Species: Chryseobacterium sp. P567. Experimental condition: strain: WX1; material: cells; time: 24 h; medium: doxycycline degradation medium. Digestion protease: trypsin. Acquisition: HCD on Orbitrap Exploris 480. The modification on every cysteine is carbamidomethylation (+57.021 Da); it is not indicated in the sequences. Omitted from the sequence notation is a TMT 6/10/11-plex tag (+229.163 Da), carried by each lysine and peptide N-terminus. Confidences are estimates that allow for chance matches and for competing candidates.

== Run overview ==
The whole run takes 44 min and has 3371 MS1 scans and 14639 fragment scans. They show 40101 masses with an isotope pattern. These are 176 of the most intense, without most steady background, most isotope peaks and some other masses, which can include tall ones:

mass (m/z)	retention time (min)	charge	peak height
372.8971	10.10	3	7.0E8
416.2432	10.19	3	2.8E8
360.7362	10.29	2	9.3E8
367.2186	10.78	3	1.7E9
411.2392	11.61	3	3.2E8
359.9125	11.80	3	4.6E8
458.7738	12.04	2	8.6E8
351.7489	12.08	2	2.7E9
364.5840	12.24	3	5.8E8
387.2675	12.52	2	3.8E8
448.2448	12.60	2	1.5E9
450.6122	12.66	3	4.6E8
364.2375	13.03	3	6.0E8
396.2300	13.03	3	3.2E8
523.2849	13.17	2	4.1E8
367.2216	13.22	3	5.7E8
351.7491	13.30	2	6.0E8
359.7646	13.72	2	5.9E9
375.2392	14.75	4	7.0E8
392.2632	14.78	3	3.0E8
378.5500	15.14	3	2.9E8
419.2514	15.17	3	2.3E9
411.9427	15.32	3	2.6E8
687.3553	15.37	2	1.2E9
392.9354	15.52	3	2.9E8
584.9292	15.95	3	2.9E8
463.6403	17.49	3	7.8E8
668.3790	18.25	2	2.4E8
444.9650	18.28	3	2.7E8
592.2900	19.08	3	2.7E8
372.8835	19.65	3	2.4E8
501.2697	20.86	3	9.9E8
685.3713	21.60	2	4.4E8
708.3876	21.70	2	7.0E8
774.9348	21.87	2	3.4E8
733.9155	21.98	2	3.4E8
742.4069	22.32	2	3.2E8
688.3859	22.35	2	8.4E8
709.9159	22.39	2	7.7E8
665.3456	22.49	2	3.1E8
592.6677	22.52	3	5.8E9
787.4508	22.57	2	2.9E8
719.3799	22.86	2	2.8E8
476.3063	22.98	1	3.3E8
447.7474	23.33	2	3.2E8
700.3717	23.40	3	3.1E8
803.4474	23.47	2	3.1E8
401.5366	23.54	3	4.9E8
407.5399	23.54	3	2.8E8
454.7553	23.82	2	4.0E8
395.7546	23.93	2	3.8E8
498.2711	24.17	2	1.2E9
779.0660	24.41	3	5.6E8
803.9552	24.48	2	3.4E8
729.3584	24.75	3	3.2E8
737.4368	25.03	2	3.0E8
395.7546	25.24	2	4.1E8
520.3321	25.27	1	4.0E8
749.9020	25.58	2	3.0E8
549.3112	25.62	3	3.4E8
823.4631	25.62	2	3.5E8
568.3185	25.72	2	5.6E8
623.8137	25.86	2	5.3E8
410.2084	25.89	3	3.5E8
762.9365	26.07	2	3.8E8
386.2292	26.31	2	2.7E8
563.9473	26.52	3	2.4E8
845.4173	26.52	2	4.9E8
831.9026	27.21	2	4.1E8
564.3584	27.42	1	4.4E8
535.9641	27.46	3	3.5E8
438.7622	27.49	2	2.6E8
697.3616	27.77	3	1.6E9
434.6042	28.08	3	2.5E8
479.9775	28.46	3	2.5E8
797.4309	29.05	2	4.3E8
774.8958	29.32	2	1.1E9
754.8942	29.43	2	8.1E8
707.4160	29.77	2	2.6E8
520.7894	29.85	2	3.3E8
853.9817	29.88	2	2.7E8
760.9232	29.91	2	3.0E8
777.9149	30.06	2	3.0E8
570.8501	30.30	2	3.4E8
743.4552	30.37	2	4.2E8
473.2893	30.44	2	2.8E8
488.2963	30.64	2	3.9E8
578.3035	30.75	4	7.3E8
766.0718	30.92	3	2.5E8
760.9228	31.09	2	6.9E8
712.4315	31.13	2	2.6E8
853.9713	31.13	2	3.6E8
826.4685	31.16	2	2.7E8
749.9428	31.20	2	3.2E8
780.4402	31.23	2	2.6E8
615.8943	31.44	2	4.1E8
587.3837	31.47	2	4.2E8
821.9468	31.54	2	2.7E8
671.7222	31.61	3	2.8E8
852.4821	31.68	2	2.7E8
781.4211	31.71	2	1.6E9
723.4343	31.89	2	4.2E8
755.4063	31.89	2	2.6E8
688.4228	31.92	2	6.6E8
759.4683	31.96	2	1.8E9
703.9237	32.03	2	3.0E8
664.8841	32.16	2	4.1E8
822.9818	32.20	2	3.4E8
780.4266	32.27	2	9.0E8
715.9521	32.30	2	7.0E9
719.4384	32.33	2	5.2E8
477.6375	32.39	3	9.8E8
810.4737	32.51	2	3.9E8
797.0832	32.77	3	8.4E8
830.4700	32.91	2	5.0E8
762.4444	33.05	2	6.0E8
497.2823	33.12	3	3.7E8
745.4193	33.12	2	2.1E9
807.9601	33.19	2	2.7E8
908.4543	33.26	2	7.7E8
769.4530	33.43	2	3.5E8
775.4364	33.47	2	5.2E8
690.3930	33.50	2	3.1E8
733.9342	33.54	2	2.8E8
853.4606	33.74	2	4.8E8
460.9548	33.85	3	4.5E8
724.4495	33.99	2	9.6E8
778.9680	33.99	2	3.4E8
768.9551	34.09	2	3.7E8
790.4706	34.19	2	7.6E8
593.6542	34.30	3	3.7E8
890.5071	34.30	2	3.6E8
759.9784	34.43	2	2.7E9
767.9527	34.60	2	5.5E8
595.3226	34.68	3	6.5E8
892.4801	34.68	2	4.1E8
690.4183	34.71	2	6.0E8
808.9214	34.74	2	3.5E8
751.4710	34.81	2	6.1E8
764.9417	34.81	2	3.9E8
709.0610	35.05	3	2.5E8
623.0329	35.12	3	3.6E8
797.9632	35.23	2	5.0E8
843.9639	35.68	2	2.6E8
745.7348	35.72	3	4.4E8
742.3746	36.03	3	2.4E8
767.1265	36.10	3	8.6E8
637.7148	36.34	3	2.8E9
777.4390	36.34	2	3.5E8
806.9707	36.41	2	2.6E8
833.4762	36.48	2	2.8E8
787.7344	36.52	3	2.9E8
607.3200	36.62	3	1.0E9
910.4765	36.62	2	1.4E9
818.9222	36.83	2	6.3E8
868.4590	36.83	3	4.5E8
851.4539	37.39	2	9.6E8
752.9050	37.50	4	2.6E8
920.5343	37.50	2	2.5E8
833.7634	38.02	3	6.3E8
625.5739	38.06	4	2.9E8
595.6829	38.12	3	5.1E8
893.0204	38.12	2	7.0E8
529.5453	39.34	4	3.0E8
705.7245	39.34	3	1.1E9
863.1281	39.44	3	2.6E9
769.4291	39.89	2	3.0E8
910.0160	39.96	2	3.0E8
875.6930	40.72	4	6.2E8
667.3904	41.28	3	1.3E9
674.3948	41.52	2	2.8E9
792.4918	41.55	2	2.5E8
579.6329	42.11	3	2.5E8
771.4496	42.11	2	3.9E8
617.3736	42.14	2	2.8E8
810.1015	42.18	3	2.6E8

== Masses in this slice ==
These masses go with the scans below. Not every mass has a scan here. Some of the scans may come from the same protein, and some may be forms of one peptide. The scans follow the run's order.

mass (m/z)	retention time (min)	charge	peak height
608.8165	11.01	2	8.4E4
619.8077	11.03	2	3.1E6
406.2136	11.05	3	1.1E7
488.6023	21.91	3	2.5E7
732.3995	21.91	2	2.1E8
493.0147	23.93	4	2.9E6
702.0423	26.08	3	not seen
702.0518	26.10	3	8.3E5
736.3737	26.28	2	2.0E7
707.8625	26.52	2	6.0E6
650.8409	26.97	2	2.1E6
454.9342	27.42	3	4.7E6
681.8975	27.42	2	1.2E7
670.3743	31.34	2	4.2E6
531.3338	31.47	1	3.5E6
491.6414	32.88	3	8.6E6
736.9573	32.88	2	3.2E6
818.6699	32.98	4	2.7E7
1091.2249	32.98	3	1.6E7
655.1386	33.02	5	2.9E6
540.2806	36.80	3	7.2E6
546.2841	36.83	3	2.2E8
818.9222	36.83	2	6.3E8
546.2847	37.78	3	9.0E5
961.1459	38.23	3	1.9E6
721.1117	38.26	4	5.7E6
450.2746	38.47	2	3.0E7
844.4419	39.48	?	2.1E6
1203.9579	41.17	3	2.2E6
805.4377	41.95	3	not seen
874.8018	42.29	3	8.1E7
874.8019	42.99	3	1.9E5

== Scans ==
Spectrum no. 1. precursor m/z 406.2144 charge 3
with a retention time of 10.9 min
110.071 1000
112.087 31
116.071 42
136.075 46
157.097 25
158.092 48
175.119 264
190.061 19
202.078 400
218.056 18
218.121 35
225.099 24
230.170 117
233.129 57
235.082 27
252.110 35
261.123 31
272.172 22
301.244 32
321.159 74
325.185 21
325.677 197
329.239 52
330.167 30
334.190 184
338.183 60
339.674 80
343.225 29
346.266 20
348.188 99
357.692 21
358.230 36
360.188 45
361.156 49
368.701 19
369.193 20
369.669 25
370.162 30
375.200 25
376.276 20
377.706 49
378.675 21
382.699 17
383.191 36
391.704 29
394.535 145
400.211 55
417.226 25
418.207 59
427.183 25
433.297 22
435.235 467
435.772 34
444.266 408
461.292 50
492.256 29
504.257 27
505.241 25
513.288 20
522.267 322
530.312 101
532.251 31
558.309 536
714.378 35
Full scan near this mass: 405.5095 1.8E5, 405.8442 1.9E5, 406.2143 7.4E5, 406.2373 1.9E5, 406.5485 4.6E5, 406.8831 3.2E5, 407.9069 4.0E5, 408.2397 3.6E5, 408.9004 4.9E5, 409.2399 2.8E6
Interpreted peaks:
* 110.071 = H immonium
* 112.087 = R-NH3 immonium
* 136.075 = Y immonium
* 158.092 = y1-NH3
* 175.119 = y1
* 218.121 = y3 2+
* 225.099 = HS internal
* 230.170 = cleaved tag
* 233.129 = PY-CO internal
* 252.110 = NH internal
* 261.123 = PY internal
* 301.244 = a1
* 321.159 = y2-NH3
* 329.239 = b1
* 330.167 = y5 2+
* 338.183 = y2
* 339.674 = b4-NH3 2+
* 348.188 = b4 2+
* 378.675 = y6-NH3 2+
* 382.699 = b5-H2O 2+
* 383.191 = b5-NH3 2+
* 391.704 = b5 2+
* 400.211 = prec-H2O 3+
* 417.226 = y3-H2O
* 418.207 = y3-NH3
* 435.235 = y3
* 444.266 = b2
* 504.257 = y4-H2O
* 505.241 = y4-NH3
* 522.267 = y4
* 530.312 = a3
* 558.309 = b3
Leading candidate: VDNHSPYR [very high, 99%]

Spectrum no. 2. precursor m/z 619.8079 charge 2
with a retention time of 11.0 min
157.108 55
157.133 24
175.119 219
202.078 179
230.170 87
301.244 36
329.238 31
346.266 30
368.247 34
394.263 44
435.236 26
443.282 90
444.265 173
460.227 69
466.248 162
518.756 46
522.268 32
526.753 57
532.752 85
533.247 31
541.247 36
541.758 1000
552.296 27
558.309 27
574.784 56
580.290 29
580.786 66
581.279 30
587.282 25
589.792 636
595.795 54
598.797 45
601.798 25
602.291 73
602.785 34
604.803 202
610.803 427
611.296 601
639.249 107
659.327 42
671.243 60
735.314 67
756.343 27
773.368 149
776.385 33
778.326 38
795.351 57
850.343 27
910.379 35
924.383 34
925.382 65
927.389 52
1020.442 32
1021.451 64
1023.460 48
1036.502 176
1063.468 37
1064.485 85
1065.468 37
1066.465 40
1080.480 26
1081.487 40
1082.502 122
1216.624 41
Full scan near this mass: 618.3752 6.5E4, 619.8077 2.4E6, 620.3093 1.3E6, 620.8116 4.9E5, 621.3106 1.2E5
Against scan 1, the neutral mass is about 21.98 Da heavier. Recurring here: that scan's b1, y1, y3 and y4. Shifted by that mass: that scan's b2 to 466.248, b3 to 580.290.
Interpreted peaks:
* 157.108 = y1-H2O
* 175.119 = y1
* 230.170 = cleaved tag
* 301.244 = a1
* 329.238 = b1
* 435.236 = y3
* 466.248 = b2
* 522.268 = y4
* 532.752 = b7 2+
* 552.296 = a3
* 580.290 = b3
* 610.803 = prec-H2O 2+
* 611.296 = prec-NH3 2+
* 659.327 = y5
* 756.343 = y6-NH3
* 773.368 = y6
* 910.379 = y7
Leading candidate: VDNHSPYR with a sodium ion in place of a proton (+21.982 Da); the site is not settled [high, 90%]

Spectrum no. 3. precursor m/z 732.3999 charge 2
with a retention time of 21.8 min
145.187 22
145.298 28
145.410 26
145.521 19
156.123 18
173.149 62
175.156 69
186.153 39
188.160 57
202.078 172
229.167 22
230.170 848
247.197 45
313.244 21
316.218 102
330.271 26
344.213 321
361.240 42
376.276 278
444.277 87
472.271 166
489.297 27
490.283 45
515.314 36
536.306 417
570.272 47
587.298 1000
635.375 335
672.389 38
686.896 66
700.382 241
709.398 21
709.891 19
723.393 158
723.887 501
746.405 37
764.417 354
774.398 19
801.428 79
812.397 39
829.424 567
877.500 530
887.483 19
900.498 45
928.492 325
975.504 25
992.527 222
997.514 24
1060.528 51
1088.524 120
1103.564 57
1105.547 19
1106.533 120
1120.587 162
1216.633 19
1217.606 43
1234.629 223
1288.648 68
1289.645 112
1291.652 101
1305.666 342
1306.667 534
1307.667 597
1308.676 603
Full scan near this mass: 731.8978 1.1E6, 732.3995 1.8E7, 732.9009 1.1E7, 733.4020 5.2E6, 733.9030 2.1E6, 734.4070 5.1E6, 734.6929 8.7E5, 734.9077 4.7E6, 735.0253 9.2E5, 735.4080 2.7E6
Interpreted peaks:
* 230.170 = cleaved tag
* 316.218 = a1
* 344.213 = b1
* 376.276 = y1
* 444.277 = a2
* 472.271 = b2
* 536.306 = y2
* 570.272 = b3-NH3
* 587.298 = b3
* 635.375 = y3
* 672.389 = a4
* 700.382 = b4
* 723.393 = prec-H2O 2+
* 723.887 = prec-NH3 2+
* 746.405 = y4-H2O
* 764.417 = y4
* 801.428 = a5
* 812.397 = b5-NH3
* 829.424 = b5
* 877.500 = y5
* 900.498 = a6
* 928.492 = b6
* 975.504 = y6-NH3
* 992.527 = y6
* 1060.528 = a7
* 1088.524 = b7
* 1103.564 = y7-NH3
* 1120.587 = y7
Leading candidate: NQDIEVCK [very high, 99%]

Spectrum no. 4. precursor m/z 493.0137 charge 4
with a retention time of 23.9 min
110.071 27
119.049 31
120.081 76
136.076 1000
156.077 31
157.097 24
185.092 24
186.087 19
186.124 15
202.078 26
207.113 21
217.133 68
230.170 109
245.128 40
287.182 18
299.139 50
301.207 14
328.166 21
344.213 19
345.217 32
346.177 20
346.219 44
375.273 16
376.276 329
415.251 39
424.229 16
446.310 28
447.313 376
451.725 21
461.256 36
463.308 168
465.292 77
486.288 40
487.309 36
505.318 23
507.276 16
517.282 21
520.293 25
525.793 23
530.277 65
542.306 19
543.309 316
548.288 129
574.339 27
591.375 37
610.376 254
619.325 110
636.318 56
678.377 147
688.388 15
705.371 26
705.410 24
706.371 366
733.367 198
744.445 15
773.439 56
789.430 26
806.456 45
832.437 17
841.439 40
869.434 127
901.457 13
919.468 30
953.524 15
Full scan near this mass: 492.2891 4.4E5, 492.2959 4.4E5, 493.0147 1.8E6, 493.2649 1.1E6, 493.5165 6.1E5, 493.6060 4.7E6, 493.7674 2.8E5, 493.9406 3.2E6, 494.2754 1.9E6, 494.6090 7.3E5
Interpreted peaks:
* 120.081 = F immonium
* 230.170 = cleaved tag
* 287.182 = y3-H2O 2+
* 328.166 = PFT-H2O internal
* 346.177 = PFT internal
* 376.276 = y1
* 461.256 = b3
* 463.308 = y2
* 517.282 = y7-NH3 2+
* 520.293 = a4
* 525.793 = y7 2+
* 530.277 = b4-H2O
* 548.288 = b4
* 574.339 = y3-NH3
* 619.325 = b5
* 688.388 = y4-NH3
* 705.371 = a6
* 705.410 = y4
* 733.367 = b6
* 789.430 = y5-NH3
* 806.456 = y5
* 832.437 = b7
* 901.457 = b8-H2O
* 919.468 = b8
* 953.524 = y6
Leading candidate: SSGSANVSPFTNQSK [very high, 99%]

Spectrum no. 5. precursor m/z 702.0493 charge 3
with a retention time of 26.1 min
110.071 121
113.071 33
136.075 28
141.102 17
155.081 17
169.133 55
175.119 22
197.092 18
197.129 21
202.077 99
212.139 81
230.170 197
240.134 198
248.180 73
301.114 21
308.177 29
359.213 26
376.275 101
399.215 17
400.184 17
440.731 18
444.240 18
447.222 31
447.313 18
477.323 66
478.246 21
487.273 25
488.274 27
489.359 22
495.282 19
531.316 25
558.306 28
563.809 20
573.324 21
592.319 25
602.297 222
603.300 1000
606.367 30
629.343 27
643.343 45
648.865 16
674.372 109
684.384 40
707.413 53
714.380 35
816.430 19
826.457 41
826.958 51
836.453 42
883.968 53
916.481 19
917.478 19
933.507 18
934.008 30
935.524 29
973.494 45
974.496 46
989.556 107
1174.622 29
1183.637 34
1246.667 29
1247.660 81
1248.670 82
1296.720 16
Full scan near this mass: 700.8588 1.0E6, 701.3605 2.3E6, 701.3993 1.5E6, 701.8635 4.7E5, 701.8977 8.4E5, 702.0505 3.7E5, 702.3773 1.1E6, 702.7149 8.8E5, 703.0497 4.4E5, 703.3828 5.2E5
Interpreted peaks:
* 230.170 = cleaved tag
* 376.275 = y1
* 447.222 = b2
* 477.323 = y2
* 606.367 = y3
* 643.343 = b4
* 707.413 = y4
* 714.380 = b5
* 836.453 = y5
* 916.481 = b7
* 917.478 = b7 isotope
* 935.524 = y6
* 973.494 = b8
* 974.496 = b8 isotope
Leading candidate: GCPVATTGPVVETETK [high, 90%]

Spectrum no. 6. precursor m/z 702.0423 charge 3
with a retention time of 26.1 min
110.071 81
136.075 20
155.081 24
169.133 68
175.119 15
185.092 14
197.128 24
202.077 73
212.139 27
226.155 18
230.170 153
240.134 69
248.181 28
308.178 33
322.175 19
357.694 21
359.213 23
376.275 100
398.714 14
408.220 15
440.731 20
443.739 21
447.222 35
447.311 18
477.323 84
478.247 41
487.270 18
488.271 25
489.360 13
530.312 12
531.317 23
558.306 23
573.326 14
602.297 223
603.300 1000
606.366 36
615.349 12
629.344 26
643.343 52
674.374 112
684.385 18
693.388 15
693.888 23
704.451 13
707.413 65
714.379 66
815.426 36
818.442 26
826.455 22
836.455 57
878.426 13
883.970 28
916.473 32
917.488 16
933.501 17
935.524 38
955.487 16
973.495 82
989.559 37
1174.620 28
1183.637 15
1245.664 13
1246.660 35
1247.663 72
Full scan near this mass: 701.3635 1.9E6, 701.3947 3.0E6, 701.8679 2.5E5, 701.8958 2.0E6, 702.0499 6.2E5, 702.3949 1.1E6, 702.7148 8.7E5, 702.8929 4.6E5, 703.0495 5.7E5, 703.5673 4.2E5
Same precursor as scan 5 and at about the same time. Shared peaks include that scan's b7, b8, y1, y2, y3, y4, y5 and y6.
Interpreted peaks:
* 230.170 = cleaved tag
* 376.275 = y1
* 447.222 = b2
* 477.323 = y2
* 606.366 = y3
* 615.349 = a4
* 643.343 = b4
* 707.413 = y4
* 714.379 = b5
* 815.426 = b6
* 818.442 = y5-H2O
* 836.455 = y5
* 916.473 = b7
* 935.524 = y6
* 955.487 = b8-H2O
* 973.495 = b8
Leading candidate: GCPVATTGPVVETETK [high, 90%]

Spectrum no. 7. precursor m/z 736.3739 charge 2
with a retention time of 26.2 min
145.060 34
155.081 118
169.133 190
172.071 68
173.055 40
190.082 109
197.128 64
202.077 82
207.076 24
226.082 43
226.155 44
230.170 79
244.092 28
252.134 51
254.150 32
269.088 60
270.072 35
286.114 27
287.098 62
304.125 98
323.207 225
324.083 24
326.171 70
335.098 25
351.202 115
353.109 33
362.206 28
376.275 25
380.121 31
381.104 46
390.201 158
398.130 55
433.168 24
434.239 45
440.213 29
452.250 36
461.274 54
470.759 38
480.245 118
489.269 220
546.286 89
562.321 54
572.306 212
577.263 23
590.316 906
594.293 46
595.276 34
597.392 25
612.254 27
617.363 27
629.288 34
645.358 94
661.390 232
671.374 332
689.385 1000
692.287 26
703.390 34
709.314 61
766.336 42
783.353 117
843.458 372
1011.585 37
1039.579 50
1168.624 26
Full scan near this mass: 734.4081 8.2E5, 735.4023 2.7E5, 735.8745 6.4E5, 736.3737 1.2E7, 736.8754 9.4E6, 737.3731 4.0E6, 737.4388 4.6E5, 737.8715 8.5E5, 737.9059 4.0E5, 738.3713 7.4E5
Interpreted peaks:
* 155.081 = PG internal
* 169.133 = VP-CO internal
* 172.071 = y2-H2O
* 173.055 = y2-NH3
* 190.082 = y2
* 197.128 = VP internal
* 226.082 = EN-H2O internal
* 230.170 = cleaved tag
* 244.092 = EN internal
* 252.134 = PGP internal
* 254.150 = VPG internal
* 286.114 = y3-H2O
* 287.098 = y3-NH3
* 304.125 = y3
* 326.171 = PVE internal
* 351.202 = VPGP internal
* 362.206 = a1
* 390.201 = b1
* 433.168 = y4
* 440.213 = PVEN internal
* 461.274 = a2
* 480.245 = PGPVE internal
* 489.269 = b2
* 562.321 = a3
* 572.306 = b3-H2O
* 590.316 = b3
* 629.288 = y6
* 661.390 = a4
* 671.374 = b4-H2O
* 689.385 = b4
* 766.336 = y8-NH3
* 843.458 = b6
* 1011.585 = a8
* 1039.579 = b8
* 1168.624 = b9
Leading candidate: CVTVPGPVENNG [very high, 99%]

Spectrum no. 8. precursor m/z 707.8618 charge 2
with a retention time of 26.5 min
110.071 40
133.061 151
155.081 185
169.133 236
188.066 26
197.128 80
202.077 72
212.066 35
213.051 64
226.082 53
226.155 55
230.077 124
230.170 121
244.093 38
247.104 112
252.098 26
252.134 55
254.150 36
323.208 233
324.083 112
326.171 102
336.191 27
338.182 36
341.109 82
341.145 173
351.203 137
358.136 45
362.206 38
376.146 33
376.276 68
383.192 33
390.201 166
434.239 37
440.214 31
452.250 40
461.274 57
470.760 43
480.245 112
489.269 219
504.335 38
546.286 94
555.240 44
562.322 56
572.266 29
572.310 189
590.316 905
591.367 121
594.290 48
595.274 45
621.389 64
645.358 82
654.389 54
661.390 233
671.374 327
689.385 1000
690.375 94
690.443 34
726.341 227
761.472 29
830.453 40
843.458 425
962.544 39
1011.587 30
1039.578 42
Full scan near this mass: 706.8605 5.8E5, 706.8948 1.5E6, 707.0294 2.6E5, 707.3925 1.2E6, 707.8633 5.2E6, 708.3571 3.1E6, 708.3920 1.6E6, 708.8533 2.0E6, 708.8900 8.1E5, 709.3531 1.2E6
Compared with scan 7, this peptide measures about 57.02 Da lighter. The peaks in common include scan 7's b1, b2, b3, b4, b6 and b8. Moved by the same mass: scan 7's y2 to 133.061 (y1 here), y3 to 247.104 (y2 here), y4 to 376.146 (y3 here), y6 to 572.266 (y5 here).
Interpreted peaks:
* 133.061 = y1
* 155.081 = PG internal
* 169.133 = VP-CO internal
* 197.128 = VP internal
* 226.082 = EN-H2O internal
* 230.077 = y2-NH3
* 230.170 = cleaved tag
* 244.093 = EN internal
* 247.104 = y2
* 252.134 = PGP internal
* 254.150 = VPG internal
* 326.171 = PVE internal
* 351.203 = VPGP internal
* 358.136 = y3-H2O
* 362.206 = a1
* 376.146 = y3
* 383.192 = GPVE internal
* 390.201 = b1
* 440.214 = PVEN internal
* 461.274 = a2
* 480.245 = PGPVE internal
* 489.269 = b2
* 555.240 = y5-NH3
* 562.322 = a3
* 572.266 = y5
* 572.310 = b3-H2O
* 590.316 = b3
* 594.290 = PGPVEN internal
* 661.390 = a4
* 671.374 = b4-H2O
* 689.385 = b4
* 726.341 = y7
* 843.458 = b6
* 1011.587 = a8
* 1039.578 = b8
Leading candidate: CVTVPGPVENN [very high, 99%]

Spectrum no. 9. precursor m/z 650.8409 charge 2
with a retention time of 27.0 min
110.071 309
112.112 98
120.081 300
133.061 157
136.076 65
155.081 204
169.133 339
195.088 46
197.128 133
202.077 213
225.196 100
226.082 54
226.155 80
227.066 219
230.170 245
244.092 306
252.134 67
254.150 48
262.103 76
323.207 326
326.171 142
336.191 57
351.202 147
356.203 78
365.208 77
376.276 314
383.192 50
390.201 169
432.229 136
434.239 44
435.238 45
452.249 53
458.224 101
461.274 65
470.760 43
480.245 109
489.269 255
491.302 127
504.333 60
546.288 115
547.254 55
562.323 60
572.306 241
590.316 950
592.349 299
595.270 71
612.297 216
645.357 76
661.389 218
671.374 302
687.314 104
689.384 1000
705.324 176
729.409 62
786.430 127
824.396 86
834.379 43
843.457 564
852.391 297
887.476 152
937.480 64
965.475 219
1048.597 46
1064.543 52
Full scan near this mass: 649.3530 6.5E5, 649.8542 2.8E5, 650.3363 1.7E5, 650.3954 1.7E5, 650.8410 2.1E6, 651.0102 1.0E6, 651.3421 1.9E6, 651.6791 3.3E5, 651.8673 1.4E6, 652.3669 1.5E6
Compared with scan 8, this peptide measures about 114.04 Da lighter. Shared peaks include scan 8's b1, b2, b3, b4, b6 and y1. Moved by the same mass: scan 8's y3 to 262.103 (y2 here), y5 to 458.224 (y4 here), y7 to 612.297 (y6 here).
Interpreted peaks:
* 133.061 = y1
* 155.081 = PG internal
* 169.133 = VP-CO internal
* 197.128 = VP internal
* 230.170 = cleaved tag
* 244.092 = y2-H2O
* 252.134 = PGP internal
* 254.150 = VPG internal
* 262.103 = y2
* 326.171 = PVE internal
* 351.202 = VPGP internal
* 383.192 = GPVE internal
* 390.201 = b1
* 458.224 = y4
* 461.274 = a2
* 480.245 = PGPVE internal
* 489.269 = b2
* 562.323 = a3
* 572.306 = b3-H2O
* 590.316 = b3
* 595.270 = y6-NH3
* 612.297 = y6
* 661.389 = a4
* 671.374 = b4-H2O
* 689.384 = b4
* 786.430 = b5
* 843.457 = b6
Leading candidate: CVTVPGPVEN [very high, 99%]

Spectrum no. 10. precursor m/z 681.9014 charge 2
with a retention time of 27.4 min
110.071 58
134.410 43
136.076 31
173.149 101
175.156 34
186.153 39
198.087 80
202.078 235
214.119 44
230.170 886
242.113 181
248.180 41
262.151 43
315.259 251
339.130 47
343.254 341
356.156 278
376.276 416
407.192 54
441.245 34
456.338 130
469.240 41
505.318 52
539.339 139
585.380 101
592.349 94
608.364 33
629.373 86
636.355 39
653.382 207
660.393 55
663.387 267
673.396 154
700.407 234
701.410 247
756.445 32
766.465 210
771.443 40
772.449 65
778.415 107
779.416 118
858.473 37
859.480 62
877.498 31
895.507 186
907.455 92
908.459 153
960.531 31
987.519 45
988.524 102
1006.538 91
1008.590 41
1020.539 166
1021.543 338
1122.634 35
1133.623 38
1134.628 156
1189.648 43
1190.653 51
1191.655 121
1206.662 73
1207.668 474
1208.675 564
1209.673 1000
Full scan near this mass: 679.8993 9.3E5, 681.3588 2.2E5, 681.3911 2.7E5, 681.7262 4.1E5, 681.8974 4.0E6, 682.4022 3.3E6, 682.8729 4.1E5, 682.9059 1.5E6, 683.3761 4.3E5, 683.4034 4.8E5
Interpreted peaks:
* 230.170 = cleaved tag
* 315.259 = a1
* 343.254 = b1
* 376.276 = y1
* 456.338 = b2
* 505.318 = y2
* 585.380 = b3
* 592.349 = y3
* 663.387 = y4
* 700.407 = b4
* 771.443 = b5
* 778.415 = y5
* 858.473 = b6
* 907.455 = y6
* 987.519 = b7
* 1020.539 = y7
Leading candidate: ILEDASEK [high, 90%]

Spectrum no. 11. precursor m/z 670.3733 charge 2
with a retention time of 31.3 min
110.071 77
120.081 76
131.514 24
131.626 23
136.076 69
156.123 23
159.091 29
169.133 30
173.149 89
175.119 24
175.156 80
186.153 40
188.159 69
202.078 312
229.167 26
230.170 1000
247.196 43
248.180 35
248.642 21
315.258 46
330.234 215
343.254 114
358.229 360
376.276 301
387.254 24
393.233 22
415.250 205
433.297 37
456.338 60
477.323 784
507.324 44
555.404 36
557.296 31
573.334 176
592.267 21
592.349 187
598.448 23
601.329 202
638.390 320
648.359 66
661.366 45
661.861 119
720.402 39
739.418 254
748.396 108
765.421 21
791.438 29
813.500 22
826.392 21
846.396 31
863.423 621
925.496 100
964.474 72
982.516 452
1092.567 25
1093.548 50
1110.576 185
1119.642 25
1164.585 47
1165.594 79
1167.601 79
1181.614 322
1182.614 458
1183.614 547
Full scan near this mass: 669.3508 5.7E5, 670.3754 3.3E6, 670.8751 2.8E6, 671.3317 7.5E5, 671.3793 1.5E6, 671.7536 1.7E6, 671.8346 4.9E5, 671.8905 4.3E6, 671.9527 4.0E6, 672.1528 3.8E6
Interpreted peaks:
* 120.081 = F immonium
* 159.091 = W immonium
* 230.170 = cleaved tag
* 330.234 = a1
* 358.229 = b1
* 376.276 = y1
* 387.254 = a2
* 415.250 = b2
* 477.323 = y2
* 573.334 = a3
* 592.349 = y3
* 601.329 = b3
* 661.366 = prec-H2O 2+
* 661.861 = prec-NH3 2+
* 720.402 = a4
* 739.418 = y4
* 748.396 = b4
* 846.396 = b5-NH3
* 863.423 = b5
* 925.496 = y5
* 964.474 = b6
* 982.516 = y6
Leading candidate: QGWFN(deam)TK [very high, 99%]

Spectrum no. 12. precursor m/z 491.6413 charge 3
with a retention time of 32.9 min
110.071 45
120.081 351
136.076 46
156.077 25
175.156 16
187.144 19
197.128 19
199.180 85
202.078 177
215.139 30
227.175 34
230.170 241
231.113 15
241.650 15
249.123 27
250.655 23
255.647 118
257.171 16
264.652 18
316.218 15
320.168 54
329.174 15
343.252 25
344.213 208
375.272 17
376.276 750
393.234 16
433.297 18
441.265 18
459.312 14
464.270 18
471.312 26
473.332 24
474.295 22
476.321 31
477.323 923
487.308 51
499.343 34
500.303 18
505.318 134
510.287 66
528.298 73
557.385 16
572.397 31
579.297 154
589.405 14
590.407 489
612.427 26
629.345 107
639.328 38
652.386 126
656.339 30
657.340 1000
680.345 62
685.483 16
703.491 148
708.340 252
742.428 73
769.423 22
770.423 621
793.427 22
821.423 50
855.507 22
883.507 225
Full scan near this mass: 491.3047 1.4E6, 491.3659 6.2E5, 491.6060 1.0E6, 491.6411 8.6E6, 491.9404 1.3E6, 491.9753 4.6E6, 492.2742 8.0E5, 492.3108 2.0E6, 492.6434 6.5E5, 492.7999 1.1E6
Interpreted peaks:
* 187.144 = IT-CO internal
* 197.128 = IT-H2O internal
* 199.180 = IL-CO internal
* 215.139 = IT internal
* 227.175 = IL internal
* 230.170 = cleaved tag
* 316.218 = a1
* 344.213 = b1
* 376.276 = y1
* 441.265 = b2
* 459.312 = y2-H2O
* 477.323 = y2
* 500.303 = a3
* 510.287 = b3-H2O
* 528.298 = b3
* 572.397 = y3-H2O
* 590.407 = y3
* 629.345 = a4
* 639.328 = b4-H2O
* 657.340 = b4
* 685.483 = y4-H2O
* 703.491 = y4
* 742.428 = a5
* 770.423 = b5
* 883.507 = b6
Leading candidate: NPSEILITK [very high, 99%]

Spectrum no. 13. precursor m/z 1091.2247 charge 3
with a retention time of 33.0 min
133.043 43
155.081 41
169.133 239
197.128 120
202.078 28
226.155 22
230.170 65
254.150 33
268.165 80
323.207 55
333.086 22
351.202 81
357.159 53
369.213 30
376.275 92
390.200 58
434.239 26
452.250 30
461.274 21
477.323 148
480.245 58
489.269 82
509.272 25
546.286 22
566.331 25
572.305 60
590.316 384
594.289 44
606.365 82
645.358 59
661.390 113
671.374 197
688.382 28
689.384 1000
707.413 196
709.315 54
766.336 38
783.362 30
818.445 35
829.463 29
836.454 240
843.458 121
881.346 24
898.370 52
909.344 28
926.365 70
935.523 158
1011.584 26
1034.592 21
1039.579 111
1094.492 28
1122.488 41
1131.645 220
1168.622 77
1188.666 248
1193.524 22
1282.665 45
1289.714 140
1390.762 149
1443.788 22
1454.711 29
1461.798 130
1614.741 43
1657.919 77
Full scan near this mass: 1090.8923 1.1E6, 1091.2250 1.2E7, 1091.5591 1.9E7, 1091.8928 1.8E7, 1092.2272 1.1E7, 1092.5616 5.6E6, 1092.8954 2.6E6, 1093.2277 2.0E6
Against scan 5, the neutral mass is about 1167.53 Da heavier. The peaks in common include that scan's y1, y2, y3, y4, y5 and y6. Shifted by that mass: scan 5's b2 to 1614.741 (b13 here).
Interpreted peaks:
* 133.043 = C(cam) immonium
* 155.081 = PG internal
* 169.133 = VP-CO internal
* 197.128 = VP internal
* 230.170 = cleaved tag
* 254.150 = VPG internal
* 268.165 = PVA internal
* 333.086 = N(deam)GC internal
* 351.202 = VPGP internal
* 357.159 = CPV internal
* 369.213 = PVAT internal
* 376.275 = y1
* 390.200 = b1
* 461.274 = a2
* 477.323 = y2
* 480.245 = PGPVE internal
* 489.269 = b2
* 566.331 = y8 2+
* 572.305 = b3-H2O
* 590.316 = b3
* 594.289 = PGPVEN internal
* 606.365 = y3
* 645.358 = y10 2+
* 661.390 = a4
* 671.374 = b4-H2O
* 689.384 = b4
* 707.413 = y4
* 818.445 = y5-H2O
* 829.463 = y14 2+
* 836.454 = y5
* 843.458 = b6
* 935.523 = y6
* 1011.584 = a8
* 1034.592 = y7
* 1039.579 = b8
* 1131.645 = y8
* 1168.622 = b9
* 1188.666 = y9
* 1282.665 = b10
* 1289.714 = y10
* 1390.762 = y11
* 1443.788 = y12-H2O
* 1454.711 = b12
* 1461.798 = y12
* 1614.741 = b13
* 1657.919 = y14
Leading candidate: CVTVPGPVENN(deam)GCPVATTGPVVETETK [high, 90%]

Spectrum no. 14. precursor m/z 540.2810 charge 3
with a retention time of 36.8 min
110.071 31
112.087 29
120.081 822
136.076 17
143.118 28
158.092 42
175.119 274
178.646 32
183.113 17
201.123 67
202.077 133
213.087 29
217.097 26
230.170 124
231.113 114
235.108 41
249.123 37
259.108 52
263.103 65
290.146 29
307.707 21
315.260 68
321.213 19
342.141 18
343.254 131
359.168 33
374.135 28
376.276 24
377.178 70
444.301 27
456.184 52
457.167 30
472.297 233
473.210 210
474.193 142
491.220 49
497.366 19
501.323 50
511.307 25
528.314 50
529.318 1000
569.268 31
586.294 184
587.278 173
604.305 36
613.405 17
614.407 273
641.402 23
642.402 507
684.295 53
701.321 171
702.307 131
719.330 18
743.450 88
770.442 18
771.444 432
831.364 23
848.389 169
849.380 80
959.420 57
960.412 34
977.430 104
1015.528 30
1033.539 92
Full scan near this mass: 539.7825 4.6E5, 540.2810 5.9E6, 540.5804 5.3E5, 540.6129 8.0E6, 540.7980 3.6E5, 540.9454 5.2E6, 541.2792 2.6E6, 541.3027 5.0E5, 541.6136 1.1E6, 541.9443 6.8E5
Interpreted peaks: -
Leading candidate: no confident match

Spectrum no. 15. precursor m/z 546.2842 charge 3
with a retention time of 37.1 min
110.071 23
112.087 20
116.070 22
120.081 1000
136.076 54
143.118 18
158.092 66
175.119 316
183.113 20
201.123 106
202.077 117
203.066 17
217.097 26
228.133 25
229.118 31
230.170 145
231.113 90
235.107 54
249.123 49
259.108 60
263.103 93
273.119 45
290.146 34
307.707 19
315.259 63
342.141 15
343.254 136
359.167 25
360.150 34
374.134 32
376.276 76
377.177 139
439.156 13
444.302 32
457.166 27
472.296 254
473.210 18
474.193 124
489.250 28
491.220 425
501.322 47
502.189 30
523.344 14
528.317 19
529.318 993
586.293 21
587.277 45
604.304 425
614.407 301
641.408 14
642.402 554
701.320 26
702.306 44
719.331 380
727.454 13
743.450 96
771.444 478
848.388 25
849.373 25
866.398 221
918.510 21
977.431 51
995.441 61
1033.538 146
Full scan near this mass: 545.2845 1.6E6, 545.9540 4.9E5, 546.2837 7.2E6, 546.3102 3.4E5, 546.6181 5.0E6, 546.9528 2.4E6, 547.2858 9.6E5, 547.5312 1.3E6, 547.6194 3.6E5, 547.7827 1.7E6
Interpreted peaks:
* 112.087 = R-NH3 immonium
* 120.081 = F immonium
* 158.092 = y1-NH3
* 175.119 = y1
* 201.123 = DL-CO internal
* 203.066 = SD internal
* 228.133 = LN internal
* 229.118 = DL internal
* 230.170 = cleaved tag
* 235.107 = FD-CO internal
* 263.103 = FD internal
* 273.119 = y2-NH3
* 290.146 = y2
* 315.259 = a1
* 343.254 = b1
* 359.167 = y3-H2O
* 360.150 = y3-NH3
* 377.177 = y3
* 444.302 = a2
* 472.296 = b2
* 473.210 = y4-H2O
* 474.193 = y4-NH3
* 491.220 = y4
* 501.322 = a3
* 529.318 = b3
* 586.293 = y5-H2O
* 587.277 = y5-NH3
* 604.304 = y5
* 614.407 = a4
* 642.402 = b4
* 701.320 = y6-H2O
* 702.306 = y6-NH3
* 719.331 = y6
* 743.450 = a5
* 771.444 = b5
* 848.388 = y7-H2O
* 849.373 = y7-NH3
* 866.398 = y7
* 918.510 = b6
* 977.431 = y8-H2O
* 995.441 = y8
* 1033.538 = b7
Leading candidate: LEGIEFDLNSDR [very high, 99%]

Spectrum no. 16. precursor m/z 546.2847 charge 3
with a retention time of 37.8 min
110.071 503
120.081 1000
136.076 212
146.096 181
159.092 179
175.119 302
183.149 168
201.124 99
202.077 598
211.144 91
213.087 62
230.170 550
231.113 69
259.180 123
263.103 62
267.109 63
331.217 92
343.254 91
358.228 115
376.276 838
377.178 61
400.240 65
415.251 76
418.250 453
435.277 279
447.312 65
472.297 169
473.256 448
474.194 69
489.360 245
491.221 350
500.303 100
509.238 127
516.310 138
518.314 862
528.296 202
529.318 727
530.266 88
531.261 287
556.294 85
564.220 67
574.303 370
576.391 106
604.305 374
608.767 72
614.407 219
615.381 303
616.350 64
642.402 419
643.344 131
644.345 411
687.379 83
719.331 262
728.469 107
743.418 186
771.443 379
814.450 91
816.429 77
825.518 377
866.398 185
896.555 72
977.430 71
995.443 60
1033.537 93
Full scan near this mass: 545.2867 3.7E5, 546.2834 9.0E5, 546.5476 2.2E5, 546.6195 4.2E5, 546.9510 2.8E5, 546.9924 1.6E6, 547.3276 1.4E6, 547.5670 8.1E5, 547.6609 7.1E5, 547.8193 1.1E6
The same precursor as scan 15. Shared peaks include that scan's b7, y1, y3, y4, y5, y6, y7 and y8.
Interpreted peaks:
* 120.081 = F immonium
* 175.119 = y1
* 230.170 = cleaved tag
* 343.254 = b1
* 377.178 = y3
* 472.297 = b2
* 474.194 = y4-NH3
* 491.221 = y4
* 529.318 = b3
* 604.305 = y5
* 614.407 = a4
* 642.402 = b4
* 719.331 = y6
* 771.443 = b5
* 866.398 = y7
* 977.430 = y8-H2O
* 995.443 = y8
* 1033.537 = b7
Leading candidate: LEGIEFDLNSDR [very high, 99%]
Further peaks fit a co-eluting peptide: DGEIVAPIVIVER [z=3] - y4 516.310, b3 531.261, y5 615.381, b4 644.345, y6 728.469, b5 743.418, b6 814.450, y7 825.518, y8 896.555

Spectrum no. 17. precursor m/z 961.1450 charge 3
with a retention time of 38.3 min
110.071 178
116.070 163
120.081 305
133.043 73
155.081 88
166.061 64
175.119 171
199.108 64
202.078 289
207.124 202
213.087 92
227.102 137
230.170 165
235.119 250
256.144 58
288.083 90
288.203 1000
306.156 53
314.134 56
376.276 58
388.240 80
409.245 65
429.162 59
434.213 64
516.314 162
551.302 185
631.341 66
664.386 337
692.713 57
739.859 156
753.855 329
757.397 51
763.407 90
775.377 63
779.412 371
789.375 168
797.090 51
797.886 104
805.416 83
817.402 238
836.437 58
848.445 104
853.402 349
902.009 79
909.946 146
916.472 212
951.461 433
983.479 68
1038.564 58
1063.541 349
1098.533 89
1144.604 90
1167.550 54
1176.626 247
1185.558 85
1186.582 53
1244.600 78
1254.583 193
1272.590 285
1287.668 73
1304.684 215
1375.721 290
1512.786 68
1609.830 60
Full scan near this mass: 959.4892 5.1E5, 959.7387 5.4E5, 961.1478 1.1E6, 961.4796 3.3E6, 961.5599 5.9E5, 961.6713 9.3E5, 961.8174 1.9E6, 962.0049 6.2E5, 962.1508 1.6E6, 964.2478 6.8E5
Interpreted peaks:
* 110.071 = H immonium
* 120.081 = F immonium
* 175.119 = y1
* 207.124 = PH-CO internal
* 230.170 = cleaved tag
* 235.119 = PH internal
* 288.083 = N(deam)GD internal
* 288.203 = y2
* 306.156 = PHA internal
* 388.240 = b2
* 434.213 = PHAQ internal
* 516.314 = y4
* 551.302 = b3
* 631.341 = y5
* 664.386 = b4
* 753.855 = b12 2+
* 779.412 = b5
* 789.375 = b13 2+
* 805.416 = y14 2+
* 817.402 = y7
* 836.437 = b6
* 853.402 = b14 2+
* 909.946 = b15 2+
* 916.472 = y8
* 951.461 = b7
* 983.479 = b16 2+
* 1063.541 = y9
* 1098.533 = b8
* 1167.550 = b9-H2O
* 1176.626 = y10
* 1185.558 = b9
* 1244.600 = a10
* 1254.583 = b10-H2O
* 1272.590 = b10
* 1287.668 = y11-NH3
* 1304.684 = y11
* 1375.721 = y12
* 1512.786 = y13
* 1609.830 = y14
Leading candidate: GTYLN(deam)GDFSSPHAQLFVGEDIDLR [very high, 99%]

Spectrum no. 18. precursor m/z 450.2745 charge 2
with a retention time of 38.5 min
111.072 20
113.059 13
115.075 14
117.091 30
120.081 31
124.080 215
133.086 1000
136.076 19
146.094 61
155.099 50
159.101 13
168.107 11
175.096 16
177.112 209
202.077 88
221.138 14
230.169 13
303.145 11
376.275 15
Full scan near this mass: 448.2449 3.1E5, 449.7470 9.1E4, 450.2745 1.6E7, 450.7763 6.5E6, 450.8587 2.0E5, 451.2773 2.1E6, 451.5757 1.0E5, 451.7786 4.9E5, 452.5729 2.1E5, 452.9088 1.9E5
Interpreted peaks: -
Leading candidate: no peptide assigned

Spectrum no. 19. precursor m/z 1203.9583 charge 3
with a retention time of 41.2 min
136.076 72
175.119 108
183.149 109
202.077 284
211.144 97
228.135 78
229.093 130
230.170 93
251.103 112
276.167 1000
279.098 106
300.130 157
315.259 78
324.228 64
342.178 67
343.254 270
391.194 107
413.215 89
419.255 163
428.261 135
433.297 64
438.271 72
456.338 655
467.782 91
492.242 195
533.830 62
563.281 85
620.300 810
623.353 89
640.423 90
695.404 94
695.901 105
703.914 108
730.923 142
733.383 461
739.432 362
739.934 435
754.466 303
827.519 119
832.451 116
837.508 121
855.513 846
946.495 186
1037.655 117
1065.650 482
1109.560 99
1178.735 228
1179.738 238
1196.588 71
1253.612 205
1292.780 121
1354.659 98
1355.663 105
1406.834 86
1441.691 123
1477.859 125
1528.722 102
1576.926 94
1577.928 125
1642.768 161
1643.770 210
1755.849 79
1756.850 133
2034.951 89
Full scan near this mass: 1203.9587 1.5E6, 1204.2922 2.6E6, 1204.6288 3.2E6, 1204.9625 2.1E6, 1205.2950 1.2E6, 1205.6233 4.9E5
Interpreted peaks:
* 136.076 = Y immonium
* 175.119 = y1
* 183.149 = LP-CO internal
* 211.144 = LP internal
* 228.135 = LN internal
* 229.093 = NN internal
* 230.170 = cleaved tag
* 251.103 = N(deam)Y-CO internal
* 276.167 = y2
* 279.098 = N(deam)Y internal
* 300.130 = NNA internal
* 315.259 = a1
* 324.228 = PIL internal
* 342.178 = LNN internal
* 343.254 = b1
* 391.194 = y3
* 413.215 = LNNA internal
* 438.271 = PILN internal
* 456.338 = b2
* 492.242 = y4
* 563.281 = y5
* 620.300 = y6
* 623.353 = PILNNA internal
* 640.423 = b4
* 754.466 = b5
* 827.519 = a6
* 837.508 = b6-H2O
* 855.513 = b6
* 1037.655 = a8
* 1065.650 = b8
* 1178.735 = b9
* 1179.738 = b9 isotope
* 1292.780 = b10
* 1354.659 = y13
* 1355.663 = y13 isotope
* 1441.691 = y14
* 1477.859 = b12
* 1528.722 = y15
* 1576.926 = b13
* 1577.928 = b13 isotope
* 1642.768 = y16
* 1643.770 = y16 isotope
* 1755.849 = y17
* 1756.850 = y17 isotope
Leading candidate: ILPSNTPILNNAVN(deam)YINSSNGTYTVVGATDTR [moderate, 70%] / ILPSNTPILNNAVNYINSSNGTYTVVGATDTR selected as M+1 [very low, 10%] / ILPSNTPILNNAVNYIN(deam)SSNGTYTVVGATDTR [very low, 10%]

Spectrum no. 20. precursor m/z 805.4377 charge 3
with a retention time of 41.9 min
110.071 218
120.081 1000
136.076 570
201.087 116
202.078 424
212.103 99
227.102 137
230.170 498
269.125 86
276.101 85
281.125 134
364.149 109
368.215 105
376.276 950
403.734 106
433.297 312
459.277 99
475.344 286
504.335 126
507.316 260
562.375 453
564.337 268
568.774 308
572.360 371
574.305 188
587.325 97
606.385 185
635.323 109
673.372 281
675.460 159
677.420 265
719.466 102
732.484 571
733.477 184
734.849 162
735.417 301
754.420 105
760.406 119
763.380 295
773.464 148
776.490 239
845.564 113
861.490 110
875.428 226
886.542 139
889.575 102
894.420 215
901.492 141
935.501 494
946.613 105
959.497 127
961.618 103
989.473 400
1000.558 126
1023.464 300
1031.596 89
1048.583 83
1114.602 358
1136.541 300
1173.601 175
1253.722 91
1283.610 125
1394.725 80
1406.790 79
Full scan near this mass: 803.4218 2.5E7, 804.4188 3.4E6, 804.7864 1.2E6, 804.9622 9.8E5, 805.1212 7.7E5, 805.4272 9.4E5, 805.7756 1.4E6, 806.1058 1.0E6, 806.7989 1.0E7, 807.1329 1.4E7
Interpreted peaks:
* 120.081 = F immonium
* 230.170 = cleaved tag
* 376.276 = y1
* 475.344 = y2
* 562.375 = y3
* 574.305 = b3
* 673.372 = b4
* 675.460 = y4
* 732.484 = y5
* 760.406 = b5
* 845.564 = y6
* 875.428 = b6
* 946.613 = y7
* 989.473 = b7
* 1136.541 = b8
* 1283.610 = b9
Leading candidate: SEQVSDNFFNATLGLSVK [very high, 99%]

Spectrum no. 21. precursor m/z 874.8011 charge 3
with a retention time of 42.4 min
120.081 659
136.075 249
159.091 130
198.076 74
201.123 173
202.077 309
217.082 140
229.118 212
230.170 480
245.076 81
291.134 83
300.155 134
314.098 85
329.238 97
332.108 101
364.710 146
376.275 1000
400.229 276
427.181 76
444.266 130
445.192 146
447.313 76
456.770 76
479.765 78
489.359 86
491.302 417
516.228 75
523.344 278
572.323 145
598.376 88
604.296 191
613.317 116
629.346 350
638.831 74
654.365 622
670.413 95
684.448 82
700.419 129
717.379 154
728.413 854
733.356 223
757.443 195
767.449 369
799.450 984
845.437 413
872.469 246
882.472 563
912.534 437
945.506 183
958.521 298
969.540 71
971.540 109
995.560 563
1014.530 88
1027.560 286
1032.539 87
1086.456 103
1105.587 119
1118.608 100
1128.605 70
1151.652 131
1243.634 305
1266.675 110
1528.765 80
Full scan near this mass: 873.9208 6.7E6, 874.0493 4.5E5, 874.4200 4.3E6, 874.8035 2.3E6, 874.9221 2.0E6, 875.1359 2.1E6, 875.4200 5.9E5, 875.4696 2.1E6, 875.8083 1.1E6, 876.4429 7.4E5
Interpreted peaks:
* 136.075 = Y immonium
* 201.123 = LD-CO internal
* 217.082 = DT internal
* 229.118 = LD internal
* 230.170 = cleaved tag
* 300.155 = ALD internal
* 314.098 = DTD-H2O internal
* 329.238 = b1
* 332.108 = DTD internal
* 376.275 = y1
* 444.266 = b2
* 445.192 = LDTD internal
* 491.302 = y2
* 572.323 = b4
* 629.346 = b5
* 654.365 = y3
* 700.419 = a6
* 728.413 = b6
* 767.449 = y4
* 799.450 = b7
* 882.472 = y5
* 912.534 = b8
* 995.560 = y6
* 1027.560 = b9
* 1128.605 = b10
* 1151.652 = y8
* 1243.634 = b11
* 1266.675 = y9
* 1528.765 = b14
Leading candidate: VDGAGVALDTDLDGVIDLYDK [very high, 99%]

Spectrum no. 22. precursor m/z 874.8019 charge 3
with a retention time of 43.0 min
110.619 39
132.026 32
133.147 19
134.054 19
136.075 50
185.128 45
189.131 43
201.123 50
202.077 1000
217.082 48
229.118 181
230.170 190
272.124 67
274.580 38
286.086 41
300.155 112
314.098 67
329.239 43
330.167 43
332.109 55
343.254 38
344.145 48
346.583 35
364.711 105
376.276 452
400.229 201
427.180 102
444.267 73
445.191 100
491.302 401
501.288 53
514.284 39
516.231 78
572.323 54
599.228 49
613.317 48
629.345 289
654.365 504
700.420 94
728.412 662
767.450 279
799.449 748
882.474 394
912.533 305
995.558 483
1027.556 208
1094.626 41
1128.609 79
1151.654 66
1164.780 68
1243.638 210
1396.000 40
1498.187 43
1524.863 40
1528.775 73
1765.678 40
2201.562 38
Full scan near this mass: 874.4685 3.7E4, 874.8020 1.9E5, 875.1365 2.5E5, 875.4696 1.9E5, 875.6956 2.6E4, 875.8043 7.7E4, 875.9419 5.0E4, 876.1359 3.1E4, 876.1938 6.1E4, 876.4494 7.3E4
The same precursor as scan 21. The peaks in common include that scan's b14, y1, y2, y3, y4, y5, y6 and y8.
Interpreted peaks:
* 136.075 = Y immonium
* 185.128 = AL internal
* 201.123 = LD-CO internal
* 217.082 = DT internal
* 229.118 = LD internal
* 230.170 = cleaved tag
* 272.124 = DGV internal
* 300.155 = ALD internal
* 314.098 = DTD-H2O internal
* 329.239 = b1
* 330.167 = LDT internal
* 332.109 = DTD internal
* 344.145 = DLD internal
* 376.276 = y1
* 444.267 = b2
* 445.191 = LDTD internal
* 491.302 = y2
* 501.288 = b3
* 572.323 = b4
* 629.345 = b5
* 654.365 = y3
* 700.420 = a6
* 728.412 = b6
* 767.450 = y4
* 799.449 = b7
* 882.474 = y5
* 912.533 = b8
* 995.558 = y6
* 1027.556 = b9
* 1094.626 = y7
* 1128.609 = b10
* 1151.654 = y8
* 1243.638 = b11
* 1528.775 = b14
Leading candidate: VDGAGVALDTDLDGVIDLYDK [very high, 99%]

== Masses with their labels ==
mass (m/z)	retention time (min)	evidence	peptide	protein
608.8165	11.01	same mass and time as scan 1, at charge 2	VDNHSPYR	OmpA family protein (A0A411DK60)
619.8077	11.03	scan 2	VDNHSPYR + a sodium ion in place of a proton (+21.982 Da) (site open)	OmpA family protein (A0A411DK60)
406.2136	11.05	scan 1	VDNHSPYR	OmpA family protein (A0A411DK60)
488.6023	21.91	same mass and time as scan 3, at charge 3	NQDIEVCK	OmpA family protein (A0A411DK60)
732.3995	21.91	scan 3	NQDIEVCK	OmpA family protein (A0A411DK60)
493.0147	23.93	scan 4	SSGSANVSPFTNQSK	OmpA family protein (A0A411DK60)
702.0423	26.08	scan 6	GCPVATTGPVVETETK	OmpA family protein (A0A411DK60)
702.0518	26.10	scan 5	GCPVATTGPVVETETK	OmpA family protein (A0A411DK60)
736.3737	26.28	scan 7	CVTVPGPVENNG	OmpA family protein (A0A411DK60)
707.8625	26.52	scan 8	CVTVPGPVENN	OmpA family protein (A0A411DK60)
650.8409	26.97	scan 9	CVTVPGPVEN	OmpA family protein (A0A411DK60)
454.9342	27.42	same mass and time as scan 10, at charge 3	ILEDASEK	Hemin-degrading factor (A0A411DLP5)
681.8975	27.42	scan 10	ILEDASEK	Hemin-degrading factor (A0A411DLP5)
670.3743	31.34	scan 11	QGWFN(deam)TK	OmpA family protein (A0A411DK60)
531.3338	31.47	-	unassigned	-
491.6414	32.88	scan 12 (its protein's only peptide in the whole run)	NPSEILITK	radA (rests on one peptide)
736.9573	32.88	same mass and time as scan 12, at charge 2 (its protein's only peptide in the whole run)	NPSEILITK	radA (rests on one peptide)
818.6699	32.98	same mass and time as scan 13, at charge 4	CVTVPGPVENN(deam)GCPVATTGPVVETETK	OmpA family protein (A0A411DK60)
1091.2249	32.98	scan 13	CVTVPGPVENN(deam)GCPVATTGPVVETETK	OmpA family protein (A0A411DK60)
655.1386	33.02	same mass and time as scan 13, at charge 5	CVTVPGPVENN(deam)GCPVATTGPVVETETK	OmpA family protein (A0A411DK60)
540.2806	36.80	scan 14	unassigned	-
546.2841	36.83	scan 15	LEGIEFDLNSDR	OmpA family protein (A0A411DK60)
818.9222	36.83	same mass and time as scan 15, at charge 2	LEGIEFDLNSDR	OmpA family protein (A0A411DK60)
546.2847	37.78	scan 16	LEGIEFDLNSDR	OmpA family protein (A0A411DK60)
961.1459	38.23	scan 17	GTYLN(deam)GDFSSPHAQLFVGEDIDLR	Hemin-degrading factor (A0A411DLP5)
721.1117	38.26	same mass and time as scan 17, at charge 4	GTYLN(deam)GDFSSPHAQLFVGEDIDLR	Hemin-degrading factor (A0A411DLP5)
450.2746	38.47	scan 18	likely a PEG-type polymer or detergent, in a series 44.026 Da apart in neutral mass	-
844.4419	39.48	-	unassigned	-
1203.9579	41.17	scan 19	ILPSNTPILNNAVN(deam)YINSSNGTYTVVGATDTR (modification uncertain)	a variant or close relative of OmpA family protein (A0A411DK60)
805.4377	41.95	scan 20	SEQVSDNFFNATLGLSVK	OmpA family protein (A0A411DK60)
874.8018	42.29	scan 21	VDGAGVALDTDLDGVIDLYDK	OmpA family protein (A0A411DK60)
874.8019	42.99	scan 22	VDGAGVALDTDLDGVIDLYDK	OmpA family protein (A0A411DK60)

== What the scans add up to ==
- Scans 1, 2, 3, 4, 5, 6, 7, 8, 9, 11, 13, 15, 16, 19, 20, 21 and 22: 13 peptides of OmpA family protein (EU348_05925, A0A411DK60, Chryseobacterium indologenes) or of its close relatives.
- Scans 10 and 17: 2 peptides of Hemin-degrading factor (EU348_08910, A0A411DLP5, Chryseobacterium indologenes). These scans cover residues 82-105 and 234-241 of its 342 residues.